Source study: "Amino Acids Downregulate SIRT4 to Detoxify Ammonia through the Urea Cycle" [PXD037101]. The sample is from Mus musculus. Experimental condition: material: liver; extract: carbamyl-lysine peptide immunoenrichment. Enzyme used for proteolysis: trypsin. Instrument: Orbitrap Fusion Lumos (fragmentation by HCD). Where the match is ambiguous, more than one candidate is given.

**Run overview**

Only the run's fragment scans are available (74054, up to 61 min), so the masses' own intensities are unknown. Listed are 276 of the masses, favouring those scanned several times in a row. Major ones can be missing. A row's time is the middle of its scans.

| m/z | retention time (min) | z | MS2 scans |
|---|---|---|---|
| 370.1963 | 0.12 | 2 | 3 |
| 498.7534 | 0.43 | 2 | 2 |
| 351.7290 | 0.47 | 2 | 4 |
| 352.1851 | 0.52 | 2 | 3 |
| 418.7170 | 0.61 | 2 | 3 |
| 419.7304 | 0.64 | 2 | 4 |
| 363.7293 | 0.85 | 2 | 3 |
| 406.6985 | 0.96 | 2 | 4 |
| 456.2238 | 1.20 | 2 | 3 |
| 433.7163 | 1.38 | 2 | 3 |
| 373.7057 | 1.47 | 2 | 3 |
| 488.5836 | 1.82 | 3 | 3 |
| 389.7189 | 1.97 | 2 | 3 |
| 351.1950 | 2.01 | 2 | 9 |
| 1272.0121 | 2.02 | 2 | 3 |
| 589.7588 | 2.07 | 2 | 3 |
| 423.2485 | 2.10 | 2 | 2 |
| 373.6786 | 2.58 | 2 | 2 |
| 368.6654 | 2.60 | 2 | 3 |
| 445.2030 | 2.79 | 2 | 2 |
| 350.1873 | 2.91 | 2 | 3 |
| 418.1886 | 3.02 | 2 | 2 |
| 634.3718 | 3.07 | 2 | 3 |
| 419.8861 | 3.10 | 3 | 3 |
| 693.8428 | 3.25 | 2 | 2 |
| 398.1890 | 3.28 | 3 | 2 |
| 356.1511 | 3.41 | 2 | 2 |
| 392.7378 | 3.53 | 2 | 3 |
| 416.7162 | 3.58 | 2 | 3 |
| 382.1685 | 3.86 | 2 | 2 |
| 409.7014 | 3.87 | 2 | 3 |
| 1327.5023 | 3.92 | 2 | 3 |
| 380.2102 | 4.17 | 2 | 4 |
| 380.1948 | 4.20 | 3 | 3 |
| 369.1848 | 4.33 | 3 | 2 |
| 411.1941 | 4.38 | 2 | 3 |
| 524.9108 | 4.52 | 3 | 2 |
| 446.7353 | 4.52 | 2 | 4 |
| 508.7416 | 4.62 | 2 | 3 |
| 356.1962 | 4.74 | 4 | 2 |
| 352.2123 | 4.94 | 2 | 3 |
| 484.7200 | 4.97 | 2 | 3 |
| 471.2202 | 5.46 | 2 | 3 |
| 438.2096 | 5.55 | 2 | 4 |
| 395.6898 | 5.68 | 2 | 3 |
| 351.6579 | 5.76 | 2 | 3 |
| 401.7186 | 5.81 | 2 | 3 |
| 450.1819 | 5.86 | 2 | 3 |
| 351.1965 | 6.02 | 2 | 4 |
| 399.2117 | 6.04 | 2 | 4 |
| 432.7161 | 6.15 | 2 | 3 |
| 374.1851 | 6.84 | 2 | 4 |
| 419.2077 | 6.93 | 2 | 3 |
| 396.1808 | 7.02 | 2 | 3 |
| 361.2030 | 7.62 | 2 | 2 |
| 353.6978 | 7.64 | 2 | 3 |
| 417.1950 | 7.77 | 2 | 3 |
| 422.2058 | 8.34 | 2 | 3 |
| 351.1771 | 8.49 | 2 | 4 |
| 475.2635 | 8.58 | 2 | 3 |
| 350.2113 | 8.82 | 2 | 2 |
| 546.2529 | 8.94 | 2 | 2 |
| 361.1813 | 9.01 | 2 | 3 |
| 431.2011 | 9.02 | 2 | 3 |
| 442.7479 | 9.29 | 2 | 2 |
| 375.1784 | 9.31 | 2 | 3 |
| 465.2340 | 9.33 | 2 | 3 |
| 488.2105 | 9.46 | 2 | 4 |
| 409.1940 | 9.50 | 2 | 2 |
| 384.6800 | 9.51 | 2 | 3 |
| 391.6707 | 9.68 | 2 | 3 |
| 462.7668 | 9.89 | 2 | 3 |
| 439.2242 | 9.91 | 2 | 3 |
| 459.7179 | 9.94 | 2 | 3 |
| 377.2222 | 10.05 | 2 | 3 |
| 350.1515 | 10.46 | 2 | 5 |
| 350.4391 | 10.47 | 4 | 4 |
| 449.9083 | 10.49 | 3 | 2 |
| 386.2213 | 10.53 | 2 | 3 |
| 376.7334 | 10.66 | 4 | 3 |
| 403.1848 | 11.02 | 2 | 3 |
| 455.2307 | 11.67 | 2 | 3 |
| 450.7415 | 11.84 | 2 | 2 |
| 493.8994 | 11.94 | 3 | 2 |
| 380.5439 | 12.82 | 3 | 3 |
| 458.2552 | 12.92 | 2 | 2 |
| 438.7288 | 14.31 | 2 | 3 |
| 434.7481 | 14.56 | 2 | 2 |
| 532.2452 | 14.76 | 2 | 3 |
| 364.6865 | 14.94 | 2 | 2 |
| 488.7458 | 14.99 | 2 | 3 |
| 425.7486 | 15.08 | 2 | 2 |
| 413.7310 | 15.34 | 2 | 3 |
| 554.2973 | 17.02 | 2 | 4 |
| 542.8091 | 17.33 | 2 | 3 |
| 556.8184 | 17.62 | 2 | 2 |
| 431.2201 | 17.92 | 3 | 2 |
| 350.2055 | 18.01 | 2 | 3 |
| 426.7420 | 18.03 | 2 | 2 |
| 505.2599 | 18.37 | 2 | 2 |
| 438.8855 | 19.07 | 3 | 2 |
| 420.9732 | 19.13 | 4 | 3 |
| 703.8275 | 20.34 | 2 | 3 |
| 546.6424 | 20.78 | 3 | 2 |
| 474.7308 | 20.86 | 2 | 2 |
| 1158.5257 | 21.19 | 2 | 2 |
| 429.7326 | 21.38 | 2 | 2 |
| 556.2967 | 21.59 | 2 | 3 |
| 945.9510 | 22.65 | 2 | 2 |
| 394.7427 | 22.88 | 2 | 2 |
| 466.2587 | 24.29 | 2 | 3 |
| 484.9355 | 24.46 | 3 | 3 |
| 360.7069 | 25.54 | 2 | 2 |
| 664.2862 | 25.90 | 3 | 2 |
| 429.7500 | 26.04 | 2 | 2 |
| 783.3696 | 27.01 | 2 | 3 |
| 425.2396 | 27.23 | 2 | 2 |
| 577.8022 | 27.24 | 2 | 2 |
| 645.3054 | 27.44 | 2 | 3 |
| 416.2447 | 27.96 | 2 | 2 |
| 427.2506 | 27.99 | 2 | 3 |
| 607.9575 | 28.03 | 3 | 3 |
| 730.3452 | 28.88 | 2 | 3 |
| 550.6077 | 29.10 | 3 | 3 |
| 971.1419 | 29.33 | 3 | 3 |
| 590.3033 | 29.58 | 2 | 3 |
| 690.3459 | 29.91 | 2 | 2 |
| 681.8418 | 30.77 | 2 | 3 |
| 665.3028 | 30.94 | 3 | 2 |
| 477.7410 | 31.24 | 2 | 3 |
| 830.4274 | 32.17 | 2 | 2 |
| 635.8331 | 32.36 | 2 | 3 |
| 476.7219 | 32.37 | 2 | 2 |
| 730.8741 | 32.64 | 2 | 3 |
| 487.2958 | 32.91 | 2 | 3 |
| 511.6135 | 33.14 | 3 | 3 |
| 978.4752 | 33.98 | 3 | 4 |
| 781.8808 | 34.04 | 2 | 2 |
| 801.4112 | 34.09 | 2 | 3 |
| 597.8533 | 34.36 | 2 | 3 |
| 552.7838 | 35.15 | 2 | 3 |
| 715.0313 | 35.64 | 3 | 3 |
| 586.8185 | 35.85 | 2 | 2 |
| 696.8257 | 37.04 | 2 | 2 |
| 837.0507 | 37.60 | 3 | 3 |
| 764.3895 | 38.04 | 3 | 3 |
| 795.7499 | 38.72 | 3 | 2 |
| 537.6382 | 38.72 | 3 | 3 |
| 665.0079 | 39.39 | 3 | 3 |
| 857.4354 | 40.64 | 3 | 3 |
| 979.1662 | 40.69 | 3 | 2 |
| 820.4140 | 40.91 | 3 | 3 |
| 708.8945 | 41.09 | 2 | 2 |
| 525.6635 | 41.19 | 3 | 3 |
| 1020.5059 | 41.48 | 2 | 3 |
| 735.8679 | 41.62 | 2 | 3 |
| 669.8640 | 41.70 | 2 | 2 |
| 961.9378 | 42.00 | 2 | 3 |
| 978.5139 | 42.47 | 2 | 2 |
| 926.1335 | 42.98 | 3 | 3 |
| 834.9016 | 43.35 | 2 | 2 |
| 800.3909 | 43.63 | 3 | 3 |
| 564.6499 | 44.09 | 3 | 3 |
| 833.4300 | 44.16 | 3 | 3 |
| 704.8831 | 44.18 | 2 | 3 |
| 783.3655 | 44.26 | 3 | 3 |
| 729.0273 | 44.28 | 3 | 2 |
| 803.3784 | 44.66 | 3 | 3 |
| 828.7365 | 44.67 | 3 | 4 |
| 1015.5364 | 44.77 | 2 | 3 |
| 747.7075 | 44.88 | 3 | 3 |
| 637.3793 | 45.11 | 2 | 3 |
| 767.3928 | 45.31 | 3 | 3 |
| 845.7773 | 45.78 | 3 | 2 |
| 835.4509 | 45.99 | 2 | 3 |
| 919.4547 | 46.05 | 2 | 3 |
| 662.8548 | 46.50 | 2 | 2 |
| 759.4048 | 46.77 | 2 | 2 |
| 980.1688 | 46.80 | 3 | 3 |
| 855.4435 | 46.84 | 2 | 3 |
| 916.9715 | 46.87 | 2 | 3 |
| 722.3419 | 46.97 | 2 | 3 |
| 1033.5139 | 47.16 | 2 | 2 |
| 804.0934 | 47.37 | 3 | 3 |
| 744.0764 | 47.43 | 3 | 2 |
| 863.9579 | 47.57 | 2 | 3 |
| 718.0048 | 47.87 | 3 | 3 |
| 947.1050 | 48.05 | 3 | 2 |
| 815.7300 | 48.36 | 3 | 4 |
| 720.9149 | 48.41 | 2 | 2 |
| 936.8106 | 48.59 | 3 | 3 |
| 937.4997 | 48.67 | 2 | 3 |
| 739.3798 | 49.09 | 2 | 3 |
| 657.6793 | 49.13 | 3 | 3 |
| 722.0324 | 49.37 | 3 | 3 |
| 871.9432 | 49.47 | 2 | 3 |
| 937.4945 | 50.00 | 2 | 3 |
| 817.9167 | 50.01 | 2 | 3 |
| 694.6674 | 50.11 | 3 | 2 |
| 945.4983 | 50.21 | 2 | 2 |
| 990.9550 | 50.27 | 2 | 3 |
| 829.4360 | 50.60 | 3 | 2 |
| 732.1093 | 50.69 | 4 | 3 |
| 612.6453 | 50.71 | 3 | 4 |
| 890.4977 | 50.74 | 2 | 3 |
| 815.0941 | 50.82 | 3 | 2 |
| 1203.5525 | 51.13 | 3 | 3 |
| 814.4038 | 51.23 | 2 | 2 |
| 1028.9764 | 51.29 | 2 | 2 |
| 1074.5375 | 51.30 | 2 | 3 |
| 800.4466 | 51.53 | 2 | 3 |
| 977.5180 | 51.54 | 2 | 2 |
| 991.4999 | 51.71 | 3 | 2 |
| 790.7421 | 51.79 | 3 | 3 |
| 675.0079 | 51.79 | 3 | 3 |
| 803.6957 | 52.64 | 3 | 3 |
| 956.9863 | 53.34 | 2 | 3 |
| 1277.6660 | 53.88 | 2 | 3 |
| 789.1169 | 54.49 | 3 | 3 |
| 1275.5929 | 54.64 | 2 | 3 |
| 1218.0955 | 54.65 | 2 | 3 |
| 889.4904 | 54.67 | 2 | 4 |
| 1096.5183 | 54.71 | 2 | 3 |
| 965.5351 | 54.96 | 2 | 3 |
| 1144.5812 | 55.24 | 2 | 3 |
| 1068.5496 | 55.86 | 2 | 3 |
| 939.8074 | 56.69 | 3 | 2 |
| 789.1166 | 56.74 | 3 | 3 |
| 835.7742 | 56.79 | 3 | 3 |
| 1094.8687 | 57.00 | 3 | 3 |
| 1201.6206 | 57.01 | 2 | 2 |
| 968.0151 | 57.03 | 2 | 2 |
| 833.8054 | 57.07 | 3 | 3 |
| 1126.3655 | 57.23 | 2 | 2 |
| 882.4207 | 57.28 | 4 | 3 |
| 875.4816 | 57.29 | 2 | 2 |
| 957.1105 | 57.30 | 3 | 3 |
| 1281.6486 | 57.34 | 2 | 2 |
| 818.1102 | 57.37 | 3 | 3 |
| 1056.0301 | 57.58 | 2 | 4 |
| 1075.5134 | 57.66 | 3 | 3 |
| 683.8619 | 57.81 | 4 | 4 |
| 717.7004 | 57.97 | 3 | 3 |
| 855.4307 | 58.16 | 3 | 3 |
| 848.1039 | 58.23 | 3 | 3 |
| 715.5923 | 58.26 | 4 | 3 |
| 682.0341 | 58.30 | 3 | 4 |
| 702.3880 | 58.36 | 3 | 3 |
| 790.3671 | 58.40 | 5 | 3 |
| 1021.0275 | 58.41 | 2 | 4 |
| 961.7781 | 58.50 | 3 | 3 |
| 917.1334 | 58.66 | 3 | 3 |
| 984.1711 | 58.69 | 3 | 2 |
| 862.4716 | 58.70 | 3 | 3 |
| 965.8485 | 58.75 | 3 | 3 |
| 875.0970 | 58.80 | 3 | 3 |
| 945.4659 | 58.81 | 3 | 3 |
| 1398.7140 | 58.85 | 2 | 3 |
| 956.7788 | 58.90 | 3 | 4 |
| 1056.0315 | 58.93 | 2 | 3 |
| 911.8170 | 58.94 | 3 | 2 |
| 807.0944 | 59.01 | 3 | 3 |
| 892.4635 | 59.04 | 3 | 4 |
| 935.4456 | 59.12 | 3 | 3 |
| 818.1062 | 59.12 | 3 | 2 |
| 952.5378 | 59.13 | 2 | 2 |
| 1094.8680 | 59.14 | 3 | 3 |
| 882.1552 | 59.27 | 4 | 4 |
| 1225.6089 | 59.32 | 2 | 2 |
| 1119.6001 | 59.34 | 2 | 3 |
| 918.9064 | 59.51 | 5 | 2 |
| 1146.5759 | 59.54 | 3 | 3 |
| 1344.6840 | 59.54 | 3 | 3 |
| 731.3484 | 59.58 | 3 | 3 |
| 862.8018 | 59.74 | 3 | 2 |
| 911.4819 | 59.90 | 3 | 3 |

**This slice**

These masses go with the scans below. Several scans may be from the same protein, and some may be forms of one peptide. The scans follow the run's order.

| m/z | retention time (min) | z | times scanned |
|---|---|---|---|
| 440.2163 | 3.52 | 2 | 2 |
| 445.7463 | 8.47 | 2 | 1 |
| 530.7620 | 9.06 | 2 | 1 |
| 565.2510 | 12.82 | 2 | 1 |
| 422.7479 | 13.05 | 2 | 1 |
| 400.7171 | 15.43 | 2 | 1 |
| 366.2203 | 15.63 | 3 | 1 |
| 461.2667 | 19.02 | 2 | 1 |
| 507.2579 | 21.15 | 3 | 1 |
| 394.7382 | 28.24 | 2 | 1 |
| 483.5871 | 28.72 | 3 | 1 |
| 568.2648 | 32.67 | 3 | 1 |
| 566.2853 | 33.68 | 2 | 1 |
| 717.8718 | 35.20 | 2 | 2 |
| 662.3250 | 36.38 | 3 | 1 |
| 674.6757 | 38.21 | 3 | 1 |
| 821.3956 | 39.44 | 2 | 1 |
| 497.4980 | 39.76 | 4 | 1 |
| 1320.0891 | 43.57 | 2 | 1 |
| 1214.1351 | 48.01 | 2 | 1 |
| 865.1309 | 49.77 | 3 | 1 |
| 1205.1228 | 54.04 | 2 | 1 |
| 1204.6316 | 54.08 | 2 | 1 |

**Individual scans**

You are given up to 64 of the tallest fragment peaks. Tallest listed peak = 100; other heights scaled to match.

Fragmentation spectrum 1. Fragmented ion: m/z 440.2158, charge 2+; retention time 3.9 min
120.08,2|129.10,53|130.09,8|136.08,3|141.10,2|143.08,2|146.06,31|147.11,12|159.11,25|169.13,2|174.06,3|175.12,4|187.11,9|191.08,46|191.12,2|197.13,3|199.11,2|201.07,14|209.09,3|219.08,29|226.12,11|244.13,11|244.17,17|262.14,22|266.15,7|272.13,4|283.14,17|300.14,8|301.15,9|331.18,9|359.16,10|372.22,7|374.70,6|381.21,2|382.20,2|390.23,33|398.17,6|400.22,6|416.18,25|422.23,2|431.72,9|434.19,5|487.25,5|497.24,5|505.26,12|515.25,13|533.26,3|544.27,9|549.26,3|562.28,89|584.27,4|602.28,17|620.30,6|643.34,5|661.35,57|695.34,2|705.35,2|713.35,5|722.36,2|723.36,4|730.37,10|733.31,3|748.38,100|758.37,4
Match: MSVGDKDK [99%]
Protein: Quinone oxidoreductase (Cryz, P47199)
Ions assigned: 129.10 is y1-H2O, 130.09 is y1-NH3, 147.11 is y1, 159.11 is SV-CO internal, 187.11 is SV internal, 191.08 is a2, 201.07 is b2-H2O, 219.08 is b2, 262.14 is y2, 300.14 is b3-H2O, 301.15 is GDK internal, 331.18 is y6++, 359.16 is DKD internal, 372.22 is y3-H2O, 374.70 is y7++, 390.23 is y3, 400.22 is VGDK internal, 416.18 is GDKD internal, 487.25 is y4-H2O, 505.26 is y4, 544.27 is y5-H2O, 562.28 is y5, 643.34 is y6-H2O, 661.35 is y6, 730.37 is y7-H2O, 748.38 is y7

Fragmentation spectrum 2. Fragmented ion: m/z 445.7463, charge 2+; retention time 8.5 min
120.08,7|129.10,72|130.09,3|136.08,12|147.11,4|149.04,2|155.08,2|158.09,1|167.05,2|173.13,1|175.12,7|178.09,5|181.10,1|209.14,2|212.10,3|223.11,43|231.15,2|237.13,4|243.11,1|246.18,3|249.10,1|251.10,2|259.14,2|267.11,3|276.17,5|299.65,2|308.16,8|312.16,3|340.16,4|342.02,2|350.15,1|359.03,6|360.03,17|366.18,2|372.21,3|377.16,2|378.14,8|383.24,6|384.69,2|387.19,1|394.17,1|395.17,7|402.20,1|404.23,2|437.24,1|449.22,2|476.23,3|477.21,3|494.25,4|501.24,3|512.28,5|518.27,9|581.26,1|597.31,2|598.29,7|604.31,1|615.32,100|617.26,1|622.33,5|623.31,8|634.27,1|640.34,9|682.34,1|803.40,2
Match: FKPNQTR [99%]
Protein: Diphosphoinositol polyphosphate phosphohydrolase 2 (Nudt4, Q8R2U6)
Ions assigned: 120.08 is imm F, 158.09 is y1-NH3, 175.12 is y1, 259.14 is b2-NH3, 276.17 is b2, 299.65 is b5-NH3++, 308.16 is b5++, 340.16 is PNQ internal, 372.21 is y6++, 404.23 is y3, 501.24 is y4-NH3, 518.27 is y4, 597.31 is b5-H2O, 598.29 is b5-NH3, 615.32 is b5
Looks chimeric with: SYQEHVK (2+), giving 147.11 is y1, 246.18 is y2, 251.10 is b2, 383.24 is y3, 512.28 is y4, 640.34 is y5, 803.40 is y6

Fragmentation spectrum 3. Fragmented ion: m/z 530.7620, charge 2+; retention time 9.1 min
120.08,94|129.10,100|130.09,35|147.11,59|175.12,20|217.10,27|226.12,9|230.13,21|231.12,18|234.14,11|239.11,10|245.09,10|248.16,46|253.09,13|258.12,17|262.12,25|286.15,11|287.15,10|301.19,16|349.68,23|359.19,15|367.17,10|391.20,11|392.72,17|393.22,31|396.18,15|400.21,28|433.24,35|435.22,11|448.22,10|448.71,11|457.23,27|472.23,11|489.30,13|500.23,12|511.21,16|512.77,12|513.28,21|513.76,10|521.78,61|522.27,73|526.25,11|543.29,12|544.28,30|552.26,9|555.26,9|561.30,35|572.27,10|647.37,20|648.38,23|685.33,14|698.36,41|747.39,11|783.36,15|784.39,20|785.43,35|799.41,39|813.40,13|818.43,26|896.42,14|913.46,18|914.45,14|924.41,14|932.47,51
Match: FNTHQGQTK [99%]
Protein: Diphosphomevalonate decarboxylase (Mvd, Q99JF5)
Ions assigned: 120.08 is imm F, 129.10 is y1-H2O, 130.09 is y1-NH3, 147.11 is y1, 239.11 is TH internal, 245.09 is b2-NH3, 248.16 is y2, 262.12 is b2, 349.68 is y6++, 359.19 is y3-NH3, 391.20 is y7-H2O++, 400.21 is y7++, 433.24 is y4, 448.22 is y8-H2O++, 448.71 is y8-NH3++, 457.23 is y8++, 472.23 is a4, 500.23 is b4, 543.29 is y5-H2O, 544.28 is y5-NH3, 561.30 is y5, 698.36 is y6, 799.41 is y7, 896.42 is y8-NH3, 913.46 is y8
Looks chimeric with: KNAEELQTK (2+), giving 489.30 is y4, 572.27 is b5, 747.39 is y6, 818.43 is y7, 932.47 is y8

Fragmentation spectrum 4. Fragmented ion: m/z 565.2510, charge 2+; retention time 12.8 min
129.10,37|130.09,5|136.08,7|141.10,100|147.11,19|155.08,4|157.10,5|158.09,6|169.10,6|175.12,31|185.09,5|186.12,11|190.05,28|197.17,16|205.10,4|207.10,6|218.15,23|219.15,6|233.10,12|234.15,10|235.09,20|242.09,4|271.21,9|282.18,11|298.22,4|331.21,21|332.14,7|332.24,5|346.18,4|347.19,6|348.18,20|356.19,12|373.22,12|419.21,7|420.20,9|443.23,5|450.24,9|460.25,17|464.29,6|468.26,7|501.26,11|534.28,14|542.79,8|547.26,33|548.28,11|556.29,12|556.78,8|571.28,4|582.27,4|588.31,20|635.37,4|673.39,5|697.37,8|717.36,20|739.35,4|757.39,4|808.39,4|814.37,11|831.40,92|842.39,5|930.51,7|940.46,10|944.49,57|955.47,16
Match: [Acetyl]-M[Oxidation]DQTQHPSK [90%]
Protein: Solute carrier organic anion transporter family member 1B2 (Slco1b2, Q9JJL3)
Ions assigned: 129.10 is y1-H2O, 130.09 is y1-NH3, 147.11 is y1, 190.05 is b1, 234.15 is y2, 450.24 is y4-H2O, 468.26 is y4, 697.37 is y6, 808.39 is y7-NH3, 940.46 is y8

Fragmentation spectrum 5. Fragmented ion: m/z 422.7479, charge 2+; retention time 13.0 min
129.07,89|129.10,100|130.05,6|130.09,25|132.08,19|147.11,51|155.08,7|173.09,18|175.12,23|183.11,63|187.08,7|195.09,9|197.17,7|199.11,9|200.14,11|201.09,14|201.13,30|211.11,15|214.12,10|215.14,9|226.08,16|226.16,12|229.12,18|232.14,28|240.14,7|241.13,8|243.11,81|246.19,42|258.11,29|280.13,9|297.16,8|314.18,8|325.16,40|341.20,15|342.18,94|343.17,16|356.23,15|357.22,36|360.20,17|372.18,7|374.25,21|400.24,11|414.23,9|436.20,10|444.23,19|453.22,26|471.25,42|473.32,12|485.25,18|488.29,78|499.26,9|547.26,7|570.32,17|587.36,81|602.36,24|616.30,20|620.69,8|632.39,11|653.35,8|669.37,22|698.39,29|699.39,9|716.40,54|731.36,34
Match: KIDNQVK [55%]; else KLNENVK [40%]
The fragments do not clearly separate these candidates.
Protein: VPS10 domain-containing receptor SorCS1 (Sorcs1, Q9JLC4), if the peptide is right
Ions assigned, assuming the first: 129.10 is y1-H2O, 130.09 is y1-NH3, 147.11 is y1, 246.19 is y2, 342.18 is NQV internal, 356.23 is y3-H2O, 357.22 is b3, 374.25 is y3, 488.29 is y4, 698.39 is b6, 699.39 is y6-NH3, 716.40 is y6

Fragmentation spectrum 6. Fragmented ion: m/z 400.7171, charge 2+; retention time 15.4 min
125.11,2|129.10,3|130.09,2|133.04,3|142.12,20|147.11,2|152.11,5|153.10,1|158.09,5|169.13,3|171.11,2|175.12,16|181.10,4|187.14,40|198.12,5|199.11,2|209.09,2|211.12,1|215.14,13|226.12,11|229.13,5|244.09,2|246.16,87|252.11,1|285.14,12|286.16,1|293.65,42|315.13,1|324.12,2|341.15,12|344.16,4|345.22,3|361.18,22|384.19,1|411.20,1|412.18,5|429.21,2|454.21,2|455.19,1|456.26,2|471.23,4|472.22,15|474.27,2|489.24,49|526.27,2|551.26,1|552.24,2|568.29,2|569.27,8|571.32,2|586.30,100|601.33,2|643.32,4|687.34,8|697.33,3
Match: ITPQDAR [99%]
Protein: Solute carrier organic anion transporter family member 1B2 (Slco1b2, Q9JJL3)
Ions assigned: 158.09 is y1-NH3, 171.11 is TP-CO internal, 175.12 is y1, 181.10 is TP-H2O internal, 187.14 is a2, 198.12 is PQ-CO internal, 199.11 is TP internal, 215.14 is b2, 226.12 is PQ internal, 229.13 is y2-NH3, 244.09 is QD internal, 246.16 is y2, 285.14 is y5-NH3++, 293.65 is y5++, 315.13 is QDA internal, 341.15 is PQD internal, 361.18 is y3, 412.18 is PQDA internal, 471.23 is y4-H2O, 472.22 is y4-NH3, 489.24 is y4, 568.29 is y5-H2O, 569.27 is y5-NH3, 586.30 is y5, 687.34 is y6

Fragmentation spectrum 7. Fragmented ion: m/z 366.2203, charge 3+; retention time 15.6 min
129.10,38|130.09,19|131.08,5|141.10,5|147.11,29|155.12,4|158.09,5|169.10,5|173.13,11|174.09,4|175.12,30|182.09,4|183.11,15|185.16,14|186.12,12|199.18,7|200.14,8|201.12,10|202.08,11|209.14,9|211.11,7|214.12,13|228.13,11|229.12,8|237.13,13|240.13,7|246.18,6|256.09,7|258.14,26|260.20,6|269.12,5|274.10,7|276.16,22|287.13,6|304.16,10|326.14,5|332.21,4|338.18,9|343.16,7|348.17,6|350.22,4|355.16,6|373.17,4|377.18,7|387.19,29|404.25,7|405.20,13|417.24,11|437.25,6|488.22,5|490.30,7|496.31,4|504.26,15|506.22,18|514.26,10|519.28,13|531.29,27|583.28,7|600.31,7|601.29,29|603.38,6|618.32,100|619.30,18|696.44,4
Match: KNSASLHVLK [90%]
Protein: Solute carrier organic anion transporter family member 1B2 (Slco1b2, Q9JJL3)
Ions assigned: 129.10 is y1-H2O, 130.09 is y1-NH3, 147.11 is y1, 260.20 is y2, 696.44 is y6

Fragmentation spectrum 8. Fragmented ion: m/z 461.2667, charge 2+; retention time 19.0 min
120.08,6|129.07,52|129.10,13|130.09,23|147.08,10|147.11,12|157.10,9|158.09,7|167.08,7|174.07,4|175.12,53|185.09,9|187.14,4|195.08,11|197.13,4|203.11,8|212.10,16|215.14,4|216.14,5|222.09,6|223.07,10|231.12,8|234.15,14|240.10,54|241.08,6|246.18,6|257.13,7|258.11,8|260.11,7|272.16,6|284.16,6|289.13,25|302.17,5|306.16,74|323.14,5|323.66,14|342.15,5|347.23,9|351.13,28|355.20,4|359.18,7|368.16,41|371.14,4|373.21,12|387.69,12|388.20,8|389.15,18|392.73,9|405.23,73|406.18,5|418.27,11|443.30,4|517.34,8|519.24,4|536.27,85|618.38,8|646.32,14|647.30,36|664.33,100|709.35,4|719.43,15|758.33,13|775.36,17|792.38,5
Match: TTTTVAISK [90%]
Protein: Diphosphomevalonate decarboxylase (Mvd, Q99JF5)
Ions assigned: 129.10 is y1-H2O, 130.09 is y1-NH3, 147.11 is y1, 185.09 is b2-H2O, 234.15 is y2, 347.23 is y3, 418.27 is y4, 517.34 is y5, 618.38 is y6, 719.43 is y7
Looks chimeric with: EQQMVMR (2+), giving 258.11 is b2, 306.16 is y2, 405.23 is y3, 536.27 is y4, 664.33 is y5, 792.38 is y6

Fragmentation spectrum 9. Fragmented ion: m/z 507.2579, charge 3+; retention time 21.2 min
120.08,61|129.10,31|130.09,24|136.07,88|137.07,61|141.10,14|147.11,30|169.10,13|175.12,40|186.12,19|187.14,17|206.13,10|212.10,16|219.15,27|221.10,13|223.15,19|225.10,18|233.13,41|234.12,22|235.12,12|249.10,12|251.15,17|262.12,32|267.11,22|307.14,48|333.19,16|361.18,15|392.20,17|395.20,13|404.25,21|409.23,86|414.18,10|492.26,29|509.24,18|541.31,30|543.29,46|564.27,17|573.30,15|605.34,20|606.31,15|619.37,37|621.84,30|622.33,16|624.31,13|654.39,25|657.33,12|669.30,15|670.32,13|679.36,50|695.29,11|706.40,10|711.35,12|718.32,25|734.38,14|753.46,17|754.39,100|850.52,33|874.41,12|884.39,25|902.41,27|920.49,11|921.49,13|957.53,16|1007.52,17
Match: VFEHSSVELK[Carbamidomethyl]C[Carbamidomethyl]K [90%]
Protein: S-formylglutathione hydrolase (Esd, Q9R0P3)
Ions assigned: 120.08 is imm F, 129.10 is y1-H2O, 130.09 is y1-NH3, 147.11 is y1, 219.15 is a2, 307.14 is y2, 492.26 is y3, 605.34 is y4, 669.30 is b6-H2O, 734.38 is y5, 920.49 is y7, 1007.52 is y8

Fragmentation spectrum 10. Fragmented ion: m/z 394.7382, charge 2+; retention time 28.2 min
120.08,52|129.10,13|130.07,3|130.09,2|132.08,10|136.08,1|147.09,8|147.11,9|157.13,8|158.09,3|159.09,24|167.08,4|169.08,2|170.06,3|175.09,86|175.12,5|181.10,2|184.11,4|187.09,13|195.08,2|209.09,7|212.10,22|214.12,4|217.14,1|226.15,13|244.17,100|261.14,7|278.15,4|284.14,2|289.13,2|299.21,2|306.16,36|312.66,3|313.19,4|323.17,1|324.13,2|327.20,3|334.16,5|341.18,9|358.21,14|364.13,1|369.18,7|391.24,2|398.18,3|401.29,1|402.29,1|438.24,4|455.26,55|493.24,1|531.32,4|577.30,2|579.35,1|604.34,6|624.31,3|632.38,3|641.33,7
Match: ALGGVIMK [90%]
Protein: Solute carrier organic anion transporter family member 1B2 (Slco1b2, Q9JJL3)
Ions assigned: 129.10 is y1-H2O, 130.09 is y1-NH3, 147.11 is y1, 157.13 is a2, 278.15 is y2, 391.24 is y3, 604.34 is y6

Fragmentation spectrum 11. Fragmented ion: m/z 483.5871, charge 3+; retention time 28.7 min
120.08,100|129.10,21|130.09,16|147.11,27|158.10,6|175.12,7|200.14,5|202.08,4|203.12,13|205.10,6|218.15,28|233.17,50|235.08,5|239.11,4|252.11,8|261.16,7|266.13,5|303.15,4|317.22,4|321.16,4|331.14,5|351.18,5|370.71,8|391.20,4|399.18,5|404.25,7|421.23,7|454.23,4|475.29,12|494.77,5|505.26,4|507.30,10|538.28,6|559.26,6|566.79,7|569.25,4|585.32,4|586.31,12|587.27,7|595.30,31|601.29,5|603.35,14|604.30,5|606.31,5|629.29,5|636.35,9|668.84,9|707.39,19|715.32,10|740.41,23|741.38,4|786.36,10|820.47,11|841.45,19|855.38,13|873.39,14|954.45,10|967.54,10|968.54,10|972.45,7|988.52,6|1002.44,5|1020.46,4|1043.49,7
Match: MVNHFIAEFK[Carbamidomethyl]R [75%]
Protein: Heat shock cognate 71 kDa protein (Hspa8, P63017), if the peptide is right
Ions assigned: 120.08 is imm F, 175.12 is y1, 203.12 is a2, 351.18 is VNH internal, 507.30 is y3, 601.29 is a5, 629.29 is b5, 636.35 is y4, 707.39 is y5, 820.47 is y6, 967.54 is y7, 968.54 is y7 M+1

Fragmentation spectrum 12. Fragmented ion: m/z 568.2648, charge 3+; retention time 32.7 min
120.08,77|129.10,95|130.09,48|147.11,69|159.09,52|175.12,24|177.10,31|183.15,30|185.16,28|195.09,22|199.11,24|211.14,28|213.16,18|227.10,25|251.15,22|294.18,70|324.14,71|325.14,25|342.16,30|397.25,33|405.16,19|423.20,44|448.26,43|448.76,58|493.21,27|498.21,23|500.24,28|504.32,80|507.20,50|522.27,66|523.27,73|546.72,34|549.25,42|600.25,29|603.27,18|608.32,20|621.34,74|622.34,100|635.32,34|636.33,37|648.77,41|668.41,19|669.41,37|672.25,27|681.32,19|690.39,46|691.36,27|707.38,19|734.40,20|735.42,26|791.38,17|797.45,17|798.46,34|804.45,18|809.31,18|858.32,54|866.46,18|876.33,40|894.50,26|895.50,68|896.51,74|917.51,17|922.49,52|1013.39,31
Match: GFHC[Carbamidomethyl]ESSAHWPIFK [99%]
Protein: Eukaryotic translation initiation factor 3 subunit B (Eif3b, Q8JZQ9)
Ions assigned: 120.08 is imm F, 129.10 is y1-H2O, 130.09 is y1-NH3, 147.11 is y1, 159.09 is imm W, 177.10 is a2, 294.18 is y2, 324.14 is b3-H2O, 342.16 is b3, 500.24 is y12+++, 504.32 is y4, 507.20 is b9++, 600.25 is b10++, 648.77 is b11++, 681.32 is y11++, 690.39 is y5, 858.32 is b8-H2O, 876.33 is b8, 1013.39 is b9
Looks chimeric with: GHEVVVIAPEASIHIK (3+), giving 195.09 is b2, 423.20 is b4, 522.27 is b5, 621.34 is b6, 668.41 is y6, 797.45 is y7, 894.50 is y8

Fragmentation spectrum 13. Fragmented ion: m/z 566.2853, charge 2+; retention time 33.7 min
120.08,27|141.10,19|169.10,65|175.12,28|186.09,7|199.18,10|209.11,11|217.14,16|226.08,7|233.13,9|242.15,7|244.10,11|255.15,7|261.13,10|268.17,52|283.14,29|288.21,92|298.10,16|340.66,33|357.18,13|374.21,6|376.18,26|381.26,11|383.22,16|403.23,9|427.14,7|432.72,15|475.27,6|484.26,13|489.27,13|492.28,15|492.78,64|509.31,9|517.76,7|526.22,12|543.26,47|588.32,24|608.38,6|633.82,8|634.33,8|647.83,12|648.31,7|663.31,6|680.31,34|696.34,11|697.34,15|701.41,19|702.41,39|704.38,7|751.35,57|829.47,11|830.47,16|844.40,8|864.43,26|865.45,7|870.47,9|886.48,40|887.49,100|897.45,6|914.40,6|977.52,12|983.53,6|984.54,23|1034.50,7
Match: no confident match

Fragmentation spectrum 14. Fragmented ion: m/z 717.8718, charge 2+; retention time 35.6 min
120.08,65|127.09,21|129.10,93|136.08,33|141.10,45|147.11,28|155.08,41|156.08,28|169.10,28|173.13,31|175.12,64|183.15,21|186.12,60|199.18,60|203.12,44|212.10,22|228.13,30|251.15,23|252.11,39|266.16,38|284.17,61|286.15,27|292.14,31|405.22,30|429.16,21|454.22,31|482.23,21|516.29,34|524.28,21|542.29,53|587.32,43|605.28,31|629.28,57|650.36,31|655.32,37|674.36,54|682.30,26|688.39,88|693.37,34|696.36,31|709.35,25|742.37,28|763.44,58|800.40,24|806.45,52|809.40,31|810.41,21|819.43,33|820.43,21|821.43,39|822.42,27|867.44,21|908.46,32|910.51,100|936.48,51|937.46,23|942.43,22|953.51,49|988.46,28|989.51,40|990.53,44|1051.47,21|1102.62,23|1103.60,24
Match: MVNHFIAEFK[Carbamyl]R [40%]
Protein: Heat shock cognate 71 kDa protein (Hspa8, P63017), if the peptide is right
Ions assigned: 120.08 is imm F, 175.12 is y1, 203.12 is a2, 629.28 is b5, 693.37 is y5, 709.35 is parent-NH3++, 742.37 is b6, 806.45 is y6, 936.48 is y7-NH3, 953.51 is y7

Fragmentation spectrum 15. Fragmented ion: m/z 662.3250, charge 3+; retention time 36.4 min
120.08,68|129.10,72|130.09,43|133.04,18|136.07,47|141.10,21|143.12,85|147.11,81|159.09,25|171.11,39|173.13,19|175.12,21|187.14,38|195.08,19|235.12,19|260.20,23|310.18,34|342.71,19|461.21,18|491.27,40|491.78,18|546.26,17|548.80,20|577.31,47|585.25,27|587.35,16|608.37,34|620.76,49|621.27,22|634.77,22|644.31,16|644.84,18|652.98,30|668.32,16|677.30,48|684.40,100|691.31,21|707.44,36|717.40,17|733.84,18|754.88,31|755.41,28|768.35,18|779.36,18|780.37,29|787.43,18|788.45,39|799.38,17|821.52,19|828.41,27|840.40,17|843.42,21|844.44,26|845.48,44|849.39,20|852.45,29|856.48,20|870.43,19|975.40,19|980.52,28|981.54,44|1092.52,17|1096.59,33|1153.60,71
Match: M[Oxidation]S[Dehydrated]IFGHSMGGHGALIC[Carbamidomethyl]ALK [85%]
Protein: S-formylglutathione hydrolase (Esd, Q9R0P3)
Ions assigned: 120.08 is imm F, 129.10 is y1-H2O, 130.09 is y1-NH3, 133.04 is imm C(cam), 147.11 is y1, 260.20 is y2, 491.27 is y4, 491.78 is y9++, 548.80 is y11++, 634.77 is b13++, 691.31 is b14++, 754.88 is y15++, 828.41 is y16++, 845.48 is y8, 1096.59 is y11

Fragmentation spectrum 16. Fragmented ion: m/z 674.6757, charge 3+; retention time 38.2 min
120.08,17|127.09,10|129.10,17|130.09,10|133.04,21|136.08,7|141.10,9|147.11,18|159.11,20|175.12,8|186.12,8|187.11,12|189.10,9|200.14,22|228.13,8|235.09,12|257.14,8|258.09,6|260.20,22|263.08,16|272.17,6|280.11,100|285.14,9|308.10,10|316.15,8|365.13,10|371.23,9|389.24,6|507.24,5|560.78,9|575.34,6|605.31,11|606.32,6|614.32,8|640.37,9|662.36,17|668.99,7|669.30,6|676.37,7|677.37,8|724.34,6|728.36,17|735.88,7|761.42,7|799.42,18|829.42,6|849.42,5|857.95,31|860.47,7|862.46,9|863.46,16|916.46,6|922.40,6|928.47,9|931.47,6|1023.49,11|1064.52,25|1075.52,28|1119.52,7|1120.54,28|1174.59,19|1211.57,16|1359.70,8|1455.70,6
Match: C[Carbamidomethyl]FGGLQK[Carbamidomethyl]VFEHSSVELK [85%]
Protein: S-formylglutathione hydrolase (Esd, Q9R0P3)
Ions assigned: 120.08 is imm F, 129.10 is y1-H2O, 130.09 is y1-NH3, 133.04 is a1, 147.11 is y1, 159.11 is SV-CO internal, 187.11 is SV internal, 228.13 is GGL internal, 260.20 is y2, 280.11 is a2, 308.10 is b2, 316.15 is SVE internal, 365.13 is b3, 371.23 is y3-H2O, 389.24 is y3, 575.34 is y5, 662.36 is y6, 668.99 is parent-NH3+++, 724.34 is b12++, 735.88 is y12-NH3++, 799.42 is y7, 857.95 is y15++, 928.47 is y8, 931.47 is y16++, 1075.52 is y9, 1174.59 is y10, 1359.70 is y11

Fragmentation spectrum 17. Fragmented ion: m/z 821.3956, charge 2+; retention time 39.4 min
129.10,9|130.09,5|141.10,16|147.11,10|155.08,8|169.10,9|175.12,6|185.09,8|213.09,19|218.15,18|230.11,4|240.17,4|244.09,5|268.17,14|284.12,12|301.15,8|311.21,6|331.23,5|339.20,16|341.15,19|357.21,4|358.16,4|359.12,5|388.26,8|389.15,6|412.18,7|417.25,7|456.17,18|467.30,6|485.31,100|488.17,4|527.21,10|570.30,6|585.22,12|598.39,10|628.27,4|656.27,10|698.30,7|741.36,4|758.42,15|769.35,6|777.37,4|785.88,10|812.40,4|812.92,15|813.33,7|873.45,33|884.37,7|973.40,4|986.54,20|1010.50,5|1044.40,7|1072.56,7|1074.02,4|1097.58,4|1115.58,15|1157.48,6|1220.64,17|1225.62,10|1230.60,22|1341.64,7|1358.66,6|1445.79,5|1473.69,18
Match: unknown

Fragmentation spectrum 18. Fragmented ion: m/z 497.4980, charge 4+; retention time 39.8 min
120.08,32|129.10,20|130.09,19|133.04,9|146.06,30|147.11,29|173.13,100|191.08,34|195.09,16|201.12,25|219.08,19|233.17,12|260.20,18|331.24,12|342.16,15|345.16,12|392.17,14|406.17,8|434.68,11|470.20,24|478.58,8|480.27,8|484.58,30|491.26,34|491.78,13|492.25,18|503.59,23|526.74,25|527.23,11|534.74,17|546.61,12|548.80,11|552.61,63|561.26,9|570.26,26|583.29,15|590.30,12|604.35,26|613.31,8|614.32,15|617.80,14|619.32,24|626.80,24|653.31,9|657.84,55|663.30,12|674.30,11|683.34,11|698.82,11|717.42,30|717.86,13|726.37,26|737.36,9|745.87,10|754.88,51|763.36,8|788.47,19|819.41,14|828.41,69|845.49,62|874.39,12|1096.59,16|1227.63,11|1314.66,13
Relative to scan 15, the neutral mass is about 2.01 Da heavier. Recurring here: scan 15's y2, y4, y8, y9++, y11, y11++, y15++ and y16++.
Match: MSIFGHSMGGHGALIC[Carbamidomethyl]ALK [99%]
Protein: S-formylglutathione hydrolase (Esd, Q9R0P3)
Ions assigned: 120.08 is imm F, 129.10 is y1-H2O, 130.09 is y1-NH3, 133.04 is imm C(cam), 147.11 is y1, 173.13 is SI-CO internal, 191.08 is a2, 195.09 is GH internal, 201.12 is SI internal, 219.08 is b2, 260.20 is y2, 331.24 is y3, 342.16 is FGH internal, 345.16 is IC[Carbamidomethyl]A internal, 484.58 is y14+++, 491.26 is y4, 491.78 is y9++, 503.59 is y15+++, 548.80 is y11++, 552.61 is y16+++, 590.30 is y17+++, 604.35 is y5, 614.32 is y12++, 619.32 is y18+++, 657.84 is y13++, 717.86 is y14-NH3++, 726.37 is y14++, 745.87 is y15-H2O++, 754.88 is y15++, 788.47 is y7, 819.41 is y16-H2O++, 828.41 is y16++, 845.49 is y8, 1096.59 is y11, 1227.63 is y12, 1314.66 is y13

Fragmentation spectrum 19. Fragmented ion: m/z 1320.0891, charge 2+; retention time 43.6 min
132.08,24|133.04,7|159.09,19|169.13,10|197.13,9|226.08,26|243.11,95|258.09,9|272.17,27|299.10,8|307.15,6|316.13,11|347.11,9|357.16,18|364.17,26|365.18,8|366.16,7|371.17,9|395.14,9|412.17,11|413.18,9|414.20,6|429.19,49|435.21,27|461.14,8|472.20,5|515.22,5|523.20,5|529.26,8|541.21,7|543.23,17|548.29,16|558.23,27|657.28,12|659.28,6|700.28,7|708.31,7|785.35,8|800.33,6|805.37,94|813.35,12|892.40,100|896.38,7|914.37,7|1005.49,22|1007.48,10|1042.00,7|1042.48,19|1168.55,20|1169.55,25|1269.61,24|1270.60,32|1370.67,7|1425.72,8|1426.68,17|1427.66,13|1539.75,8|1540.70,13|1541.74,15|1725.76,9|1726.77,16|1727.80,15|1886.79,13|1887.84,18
Match: NQWEPVC[Carbamidomethyl]GENGVTYISPC[Carbamidomethyl]LAGC[Carbamidomethyl]K [99%]
Protein: Solute carrier organic anion transporter family member 1B2 (Slco1b2, Q9JJL3)
Ions assigned: 133.04 is imm C(cam), 159.09 is imm W, 169.13 is PV-CO internal, 197.13 is PV internal, 226.08 is b2-NH3, 243.11 is b2, 258.09 is PC[Carbamidomethyl] internal, 307.15 is y2, 316.13 is WE internal, 347.11 is C[Carbamidomethyl]GE internal, 357.16 is PVC[Carbamidomethyl] internal, 364.17 is y3, 371.17 is PC[Carbamidomethyl]L internal, 412.17 is b3-NH3, 429.19 is b3, 435.21 is y4, 541.21 is b4-NH3, 543.23 is PVC[Carbamidomethyl]GE internal, 548.29 is y5, 558.23 is b4, 805.37 is y7, 892.40 is y8, 896.38 is b7-H2O, 1005.49 is y9, 1168.55 is y10, 1169.55 is y10 M+1, 1269.61 is y11, 1270.60 is y11 M+1, 1539.75 is y14

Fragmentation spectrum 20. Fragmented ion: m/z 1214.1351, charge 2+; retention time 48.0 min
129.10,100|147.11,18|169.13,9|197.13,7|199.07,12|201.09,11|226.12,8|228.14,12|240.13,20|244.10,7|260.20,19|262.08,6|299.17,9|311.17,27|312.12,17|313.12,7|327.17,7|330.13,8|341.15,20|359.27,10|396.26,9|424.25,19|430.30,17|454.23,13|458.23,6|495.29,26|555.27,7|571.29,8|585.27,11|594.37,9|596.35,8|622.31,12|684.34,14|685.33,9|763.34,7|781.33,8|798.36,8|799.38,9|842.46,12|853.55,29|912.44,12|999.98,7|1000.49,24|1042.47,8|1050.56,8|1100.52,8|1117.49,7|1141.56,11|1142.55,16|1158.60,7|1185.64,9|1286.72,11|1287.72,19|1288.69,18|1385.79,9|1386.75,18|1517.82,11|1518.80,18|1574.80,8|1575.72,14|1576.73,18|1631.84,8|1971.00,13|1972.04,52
Match: [Acetyl]-ASEKPQDLMVTC[Carbamidomethyl]TAPVNIAVIK [99%]
Protein: Diphosphomevalonate decarboxylase (Mvd, Q99JF5)
Ions assigned: 129.10 is y1-H2O, 147.11 is y1, 201.09 is b2, 260.20 is y2, 299.17 is NIA internal, 311.17 is PVN internal, 312.12 is b3-H2O, 330.13 is b3, 341.15 is PQD internal, 359.27 is y3, 430.30 is y4, 454.23 is PQDL internal, 458.23 is b4, 495.29 is PVNIA internal, 555.27 is b5, 585.27 is PQDLM internal, 684.34 is PQDLMV internal, 781.33 is b7-NH3, 798.36 is b7, 853.55 is y8, 1042.47 is b9, 1141.56 is b10, 1185.64 is y11, 1286.72 is y12, 1385.79 is y13

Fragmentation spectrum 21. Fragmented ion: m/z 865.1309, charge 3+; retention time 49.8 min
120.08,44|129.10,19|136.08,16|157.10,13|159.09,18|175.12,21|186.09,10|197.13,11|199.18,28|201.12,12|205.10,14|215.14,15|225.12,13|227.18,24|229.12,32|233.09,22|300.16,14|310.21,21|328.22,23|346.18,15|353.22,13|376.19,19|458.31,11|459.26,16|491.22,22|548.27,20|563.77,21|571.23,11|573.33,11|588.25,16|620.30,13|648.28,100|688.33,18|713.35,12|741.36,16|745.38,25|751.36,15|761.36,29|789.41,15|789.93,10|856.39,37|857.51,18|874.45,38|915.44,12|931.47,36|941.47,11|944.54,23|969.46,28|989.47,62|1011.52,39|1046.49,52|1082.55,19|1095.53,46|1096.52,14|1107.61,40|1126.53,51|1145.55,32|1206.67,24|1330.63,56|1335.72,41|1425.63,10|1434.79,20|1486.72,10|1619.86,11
Match: IITMLPSSMNAVEVYSGANGILK[Carbamidomethyl]K [35%]
Protein: 3-hydroxyisobutyrate dehydrogenase, mitochondrial (Hibadh, Q99L13), if the peptide is right
Ions assigned: 129.10 is y1-H2O, 136.08 is imm Y, 199.18 is a2, 227.18 is b2, 310.21 is b3-H2O, 328.22 is b3, 346.18 is ITM internal, 459.26 is b4, 857.51 is y8, 944.54 is y9, 1011.52 is y19++, 1107.61 is y10, 1206.67 is y11, 1335.72 is y12, 1434.79 is y13, 1619.86 is y15

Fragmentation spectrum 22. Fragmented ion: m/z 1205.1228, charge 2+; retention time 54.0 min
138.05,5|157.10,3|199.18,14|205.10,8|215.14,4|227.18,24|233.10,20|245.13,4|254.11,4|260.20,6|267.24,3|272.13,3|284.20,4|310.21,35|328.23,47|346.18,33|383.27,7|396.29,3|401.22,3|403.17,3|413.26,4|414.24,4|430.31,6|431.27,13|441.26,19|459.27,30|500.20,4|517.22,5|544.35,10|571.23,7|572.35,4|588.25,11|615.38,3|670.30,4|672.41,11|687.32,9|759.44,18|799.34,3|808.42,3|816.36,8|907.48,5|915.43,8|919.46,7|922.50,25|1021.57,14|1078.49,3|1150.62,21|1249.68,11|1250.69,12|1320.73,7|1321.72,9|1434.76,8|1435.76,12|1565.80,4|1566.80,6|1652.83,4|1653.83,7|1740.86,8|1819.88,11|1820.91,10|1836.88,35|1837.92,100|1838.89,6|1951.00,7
Match: IITMLPSSMN[Deamidated]AVEVYSGANGILK [95%]
Protein: 3-hydroxyisobutyrate dehydrogenase, mitochondrial (Hibadh, Q99L13)
Ions assigned: 199.18 is a2, 205.10 is TM-CO internal, 215.14 is IT internal, 227.18 is b2, 233.10 is TM internal, 245.13 is ML internal, 254.11 is PSS-H2O internal, 260.20 is y2, 272.13 is PSS internal, 284.20 is GIL internal, 310.21 is b3-H2O, 328.23 is b3, 346.18 is ITM internal, 403.17 is PSSM internal, 430.31 is y4, 431.27 is a4, 441.26 is b4-H2O, 459.27 is b4, 544.35 is y5, 572.35 is b5, 615.38 is y6, 672.41 is y7, 759.44 is y8, 919.46 is y18++, 922.50 is y9, 1021.57 is y10, 1150.62 is y11, 1249.68 is y12, 1250.69 is y12 M+1, 1320.73 is y13, 1321.72 is y13 M+1, 1435.76 is y14, 1566.80 is y15, 1653.83 is y16, 1740.86 is y17, 1819.88 is y18-H2O, 1820.91 is y18-NH3, 1837.92 is y18, 1951.00 is y19

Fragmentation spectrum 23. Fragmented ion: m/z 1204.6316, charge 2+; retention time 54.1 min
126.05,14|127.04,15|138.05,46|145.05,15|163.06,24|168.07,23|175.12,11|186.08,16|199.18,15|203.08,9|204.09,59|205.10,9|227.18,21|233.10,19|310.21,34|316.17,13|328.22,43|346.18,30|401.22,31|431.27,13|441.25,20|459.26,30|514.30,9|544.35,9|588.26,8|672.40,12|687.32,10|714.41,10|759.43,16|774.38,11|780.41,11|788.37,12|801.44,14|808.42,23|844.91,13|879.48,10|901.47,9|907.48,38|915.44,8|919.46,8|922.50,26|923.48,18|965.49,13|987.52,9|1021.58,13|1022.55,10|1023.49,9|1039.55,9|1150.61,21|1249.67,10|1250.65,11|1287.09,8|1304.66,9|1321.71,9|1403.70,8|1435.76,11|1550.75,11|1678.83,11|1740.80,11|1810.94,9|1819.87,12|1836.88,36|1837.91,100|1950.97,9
Compared with scan 22, this peptide measures about 0.98 Da lighter. The peaks in common include that scan's b4, y5, y7, y8, y9, y10, y11 and y12.
Match: IITMLPSSMNAVEVYSGANGILK [90%]
Protein: 3-hydroxyisobutyrate dehydrogenase, mitochondrial (Hibadh, Q99L13)
Ions assigned: 199.18 is a2, 227.18 is b2, 310.21 is b3-H2O, 328.22 is b3, 346.18 is ITM internal, 431.27 is a4, 441.25 is b4-H2O, 459.26 is b4, 544.35 is y5, 672.40 is y7, 759.43 is y8, 922.50 is y9, 1021.58 is y10, 1150.61 is y11, 1249.67 is y12, 1819.87 is y18-NH3

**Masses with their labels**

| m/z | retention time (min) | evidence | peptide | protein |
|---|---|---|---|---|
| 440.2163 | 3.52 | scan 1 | MSVGDKDK | Cryz |
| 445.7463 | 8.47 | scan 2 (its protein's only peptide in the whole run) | FKPNQTR | Nudt4 (rests on one peptide) |
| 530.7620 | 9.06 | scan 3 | FNTHQGQTK | Mvd |
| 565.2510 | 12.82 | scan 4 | [Acetyl]-M[Oxidation]DQTQHPSK | Slco1b2 |
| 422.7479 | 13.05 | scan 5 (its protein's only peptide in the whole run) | KIDNQVK (uncertain) | Sorcs1, if the peptide is right (rests on one peptide) |
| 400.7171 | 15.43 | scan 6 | ITPQDAR | Slco1b2 |
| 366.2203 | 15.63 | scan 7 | KNSASLHVLK | Slco1b2 |
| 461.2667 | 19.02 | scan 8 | TTTTVAISK | Mvd |
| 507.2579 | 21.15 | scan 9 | VFEHSSVELK[Carbamidomethyl]C[Carbamidomethyl]K | Esd |
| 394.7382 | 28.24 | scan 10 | ALGGVIMK | Slco1b2 |
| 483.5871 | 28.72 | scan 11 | MVNHFIAEFK[Carbamidomethyl]R (uncertain) | Hspa8, if the peptide is right |
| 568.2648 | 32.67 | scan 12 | GFHC[Carbamidomethyl]ESSAHWPIFK | Eif3b |
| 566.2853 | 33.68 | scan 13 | unassigned | - |
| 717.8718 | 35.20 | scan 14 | MVNHFIAEFK[Carbamyl]R (only a guess) | Hspa8, if the peptide is right |
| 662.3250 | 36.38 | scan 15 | M[Oxidation]S[Dehydrated]IFGHSMGGHGALIC[Carbamidomethyl]ALK | Esd |
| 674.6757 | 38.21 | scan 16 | C[Carbamidomethyl]FGGLQK[Carbamidomethyl]VFEHSSVELK | Esd |
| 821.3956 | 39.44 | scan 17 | unassigned | - |
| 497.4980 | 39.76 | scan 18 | MSIFGHSMGGHGALIC[Carbamidomethyl]ALK | Esd |
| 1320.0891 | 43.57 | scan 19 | NQWEPVC[Carbamidomethyl]GENGVTYISPC[Carbamidomethyl]LAGC[Carbamidomethyl]K | Slco1b2 |
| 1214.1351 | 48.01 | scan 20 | [Acetyl]-ASEKPQDLMVTC[Carbamidomethyl]TAPVNIAVIK | Mvd |
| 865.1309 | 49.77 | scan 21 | IITMLPSSMNAVEVYSGANGILK[Carbamidomethyl]K (only a guess) | Hibadh, if the peptide is right |
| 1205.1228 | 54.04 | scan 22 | IITMLPSSMN[Deamidated]AVEVYSGANGILK | Hibadh |
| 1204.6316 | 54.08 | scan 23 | IITMLPSSMNAVEVYSGANGILK | Hibadh |

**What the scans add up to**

- Scans 3, 8 and 20: 3 peptides of Diphosphomevalonate decarboxylase (Mvd, Q99JF5). These scans cover residues 2-23, 51-59 and 292-300 of its 401 residues.
- Scans 4, 6, 7, 10 and 19: 5 peptides of Solute carrier organic anion transporter family member 1B2 (Slco1b2, Q9JJL3). These scans cover residues 1-9, 40-47, 242-248, 286-295 and 463-485 of its 689 residues.
- Scans 9, 15, 16 and 18: 3 peptides of S-formylglutathione hydrolase (Esd, Q9R0P3). These scans cover residues 11-29 and 143-161 of its 282 residues.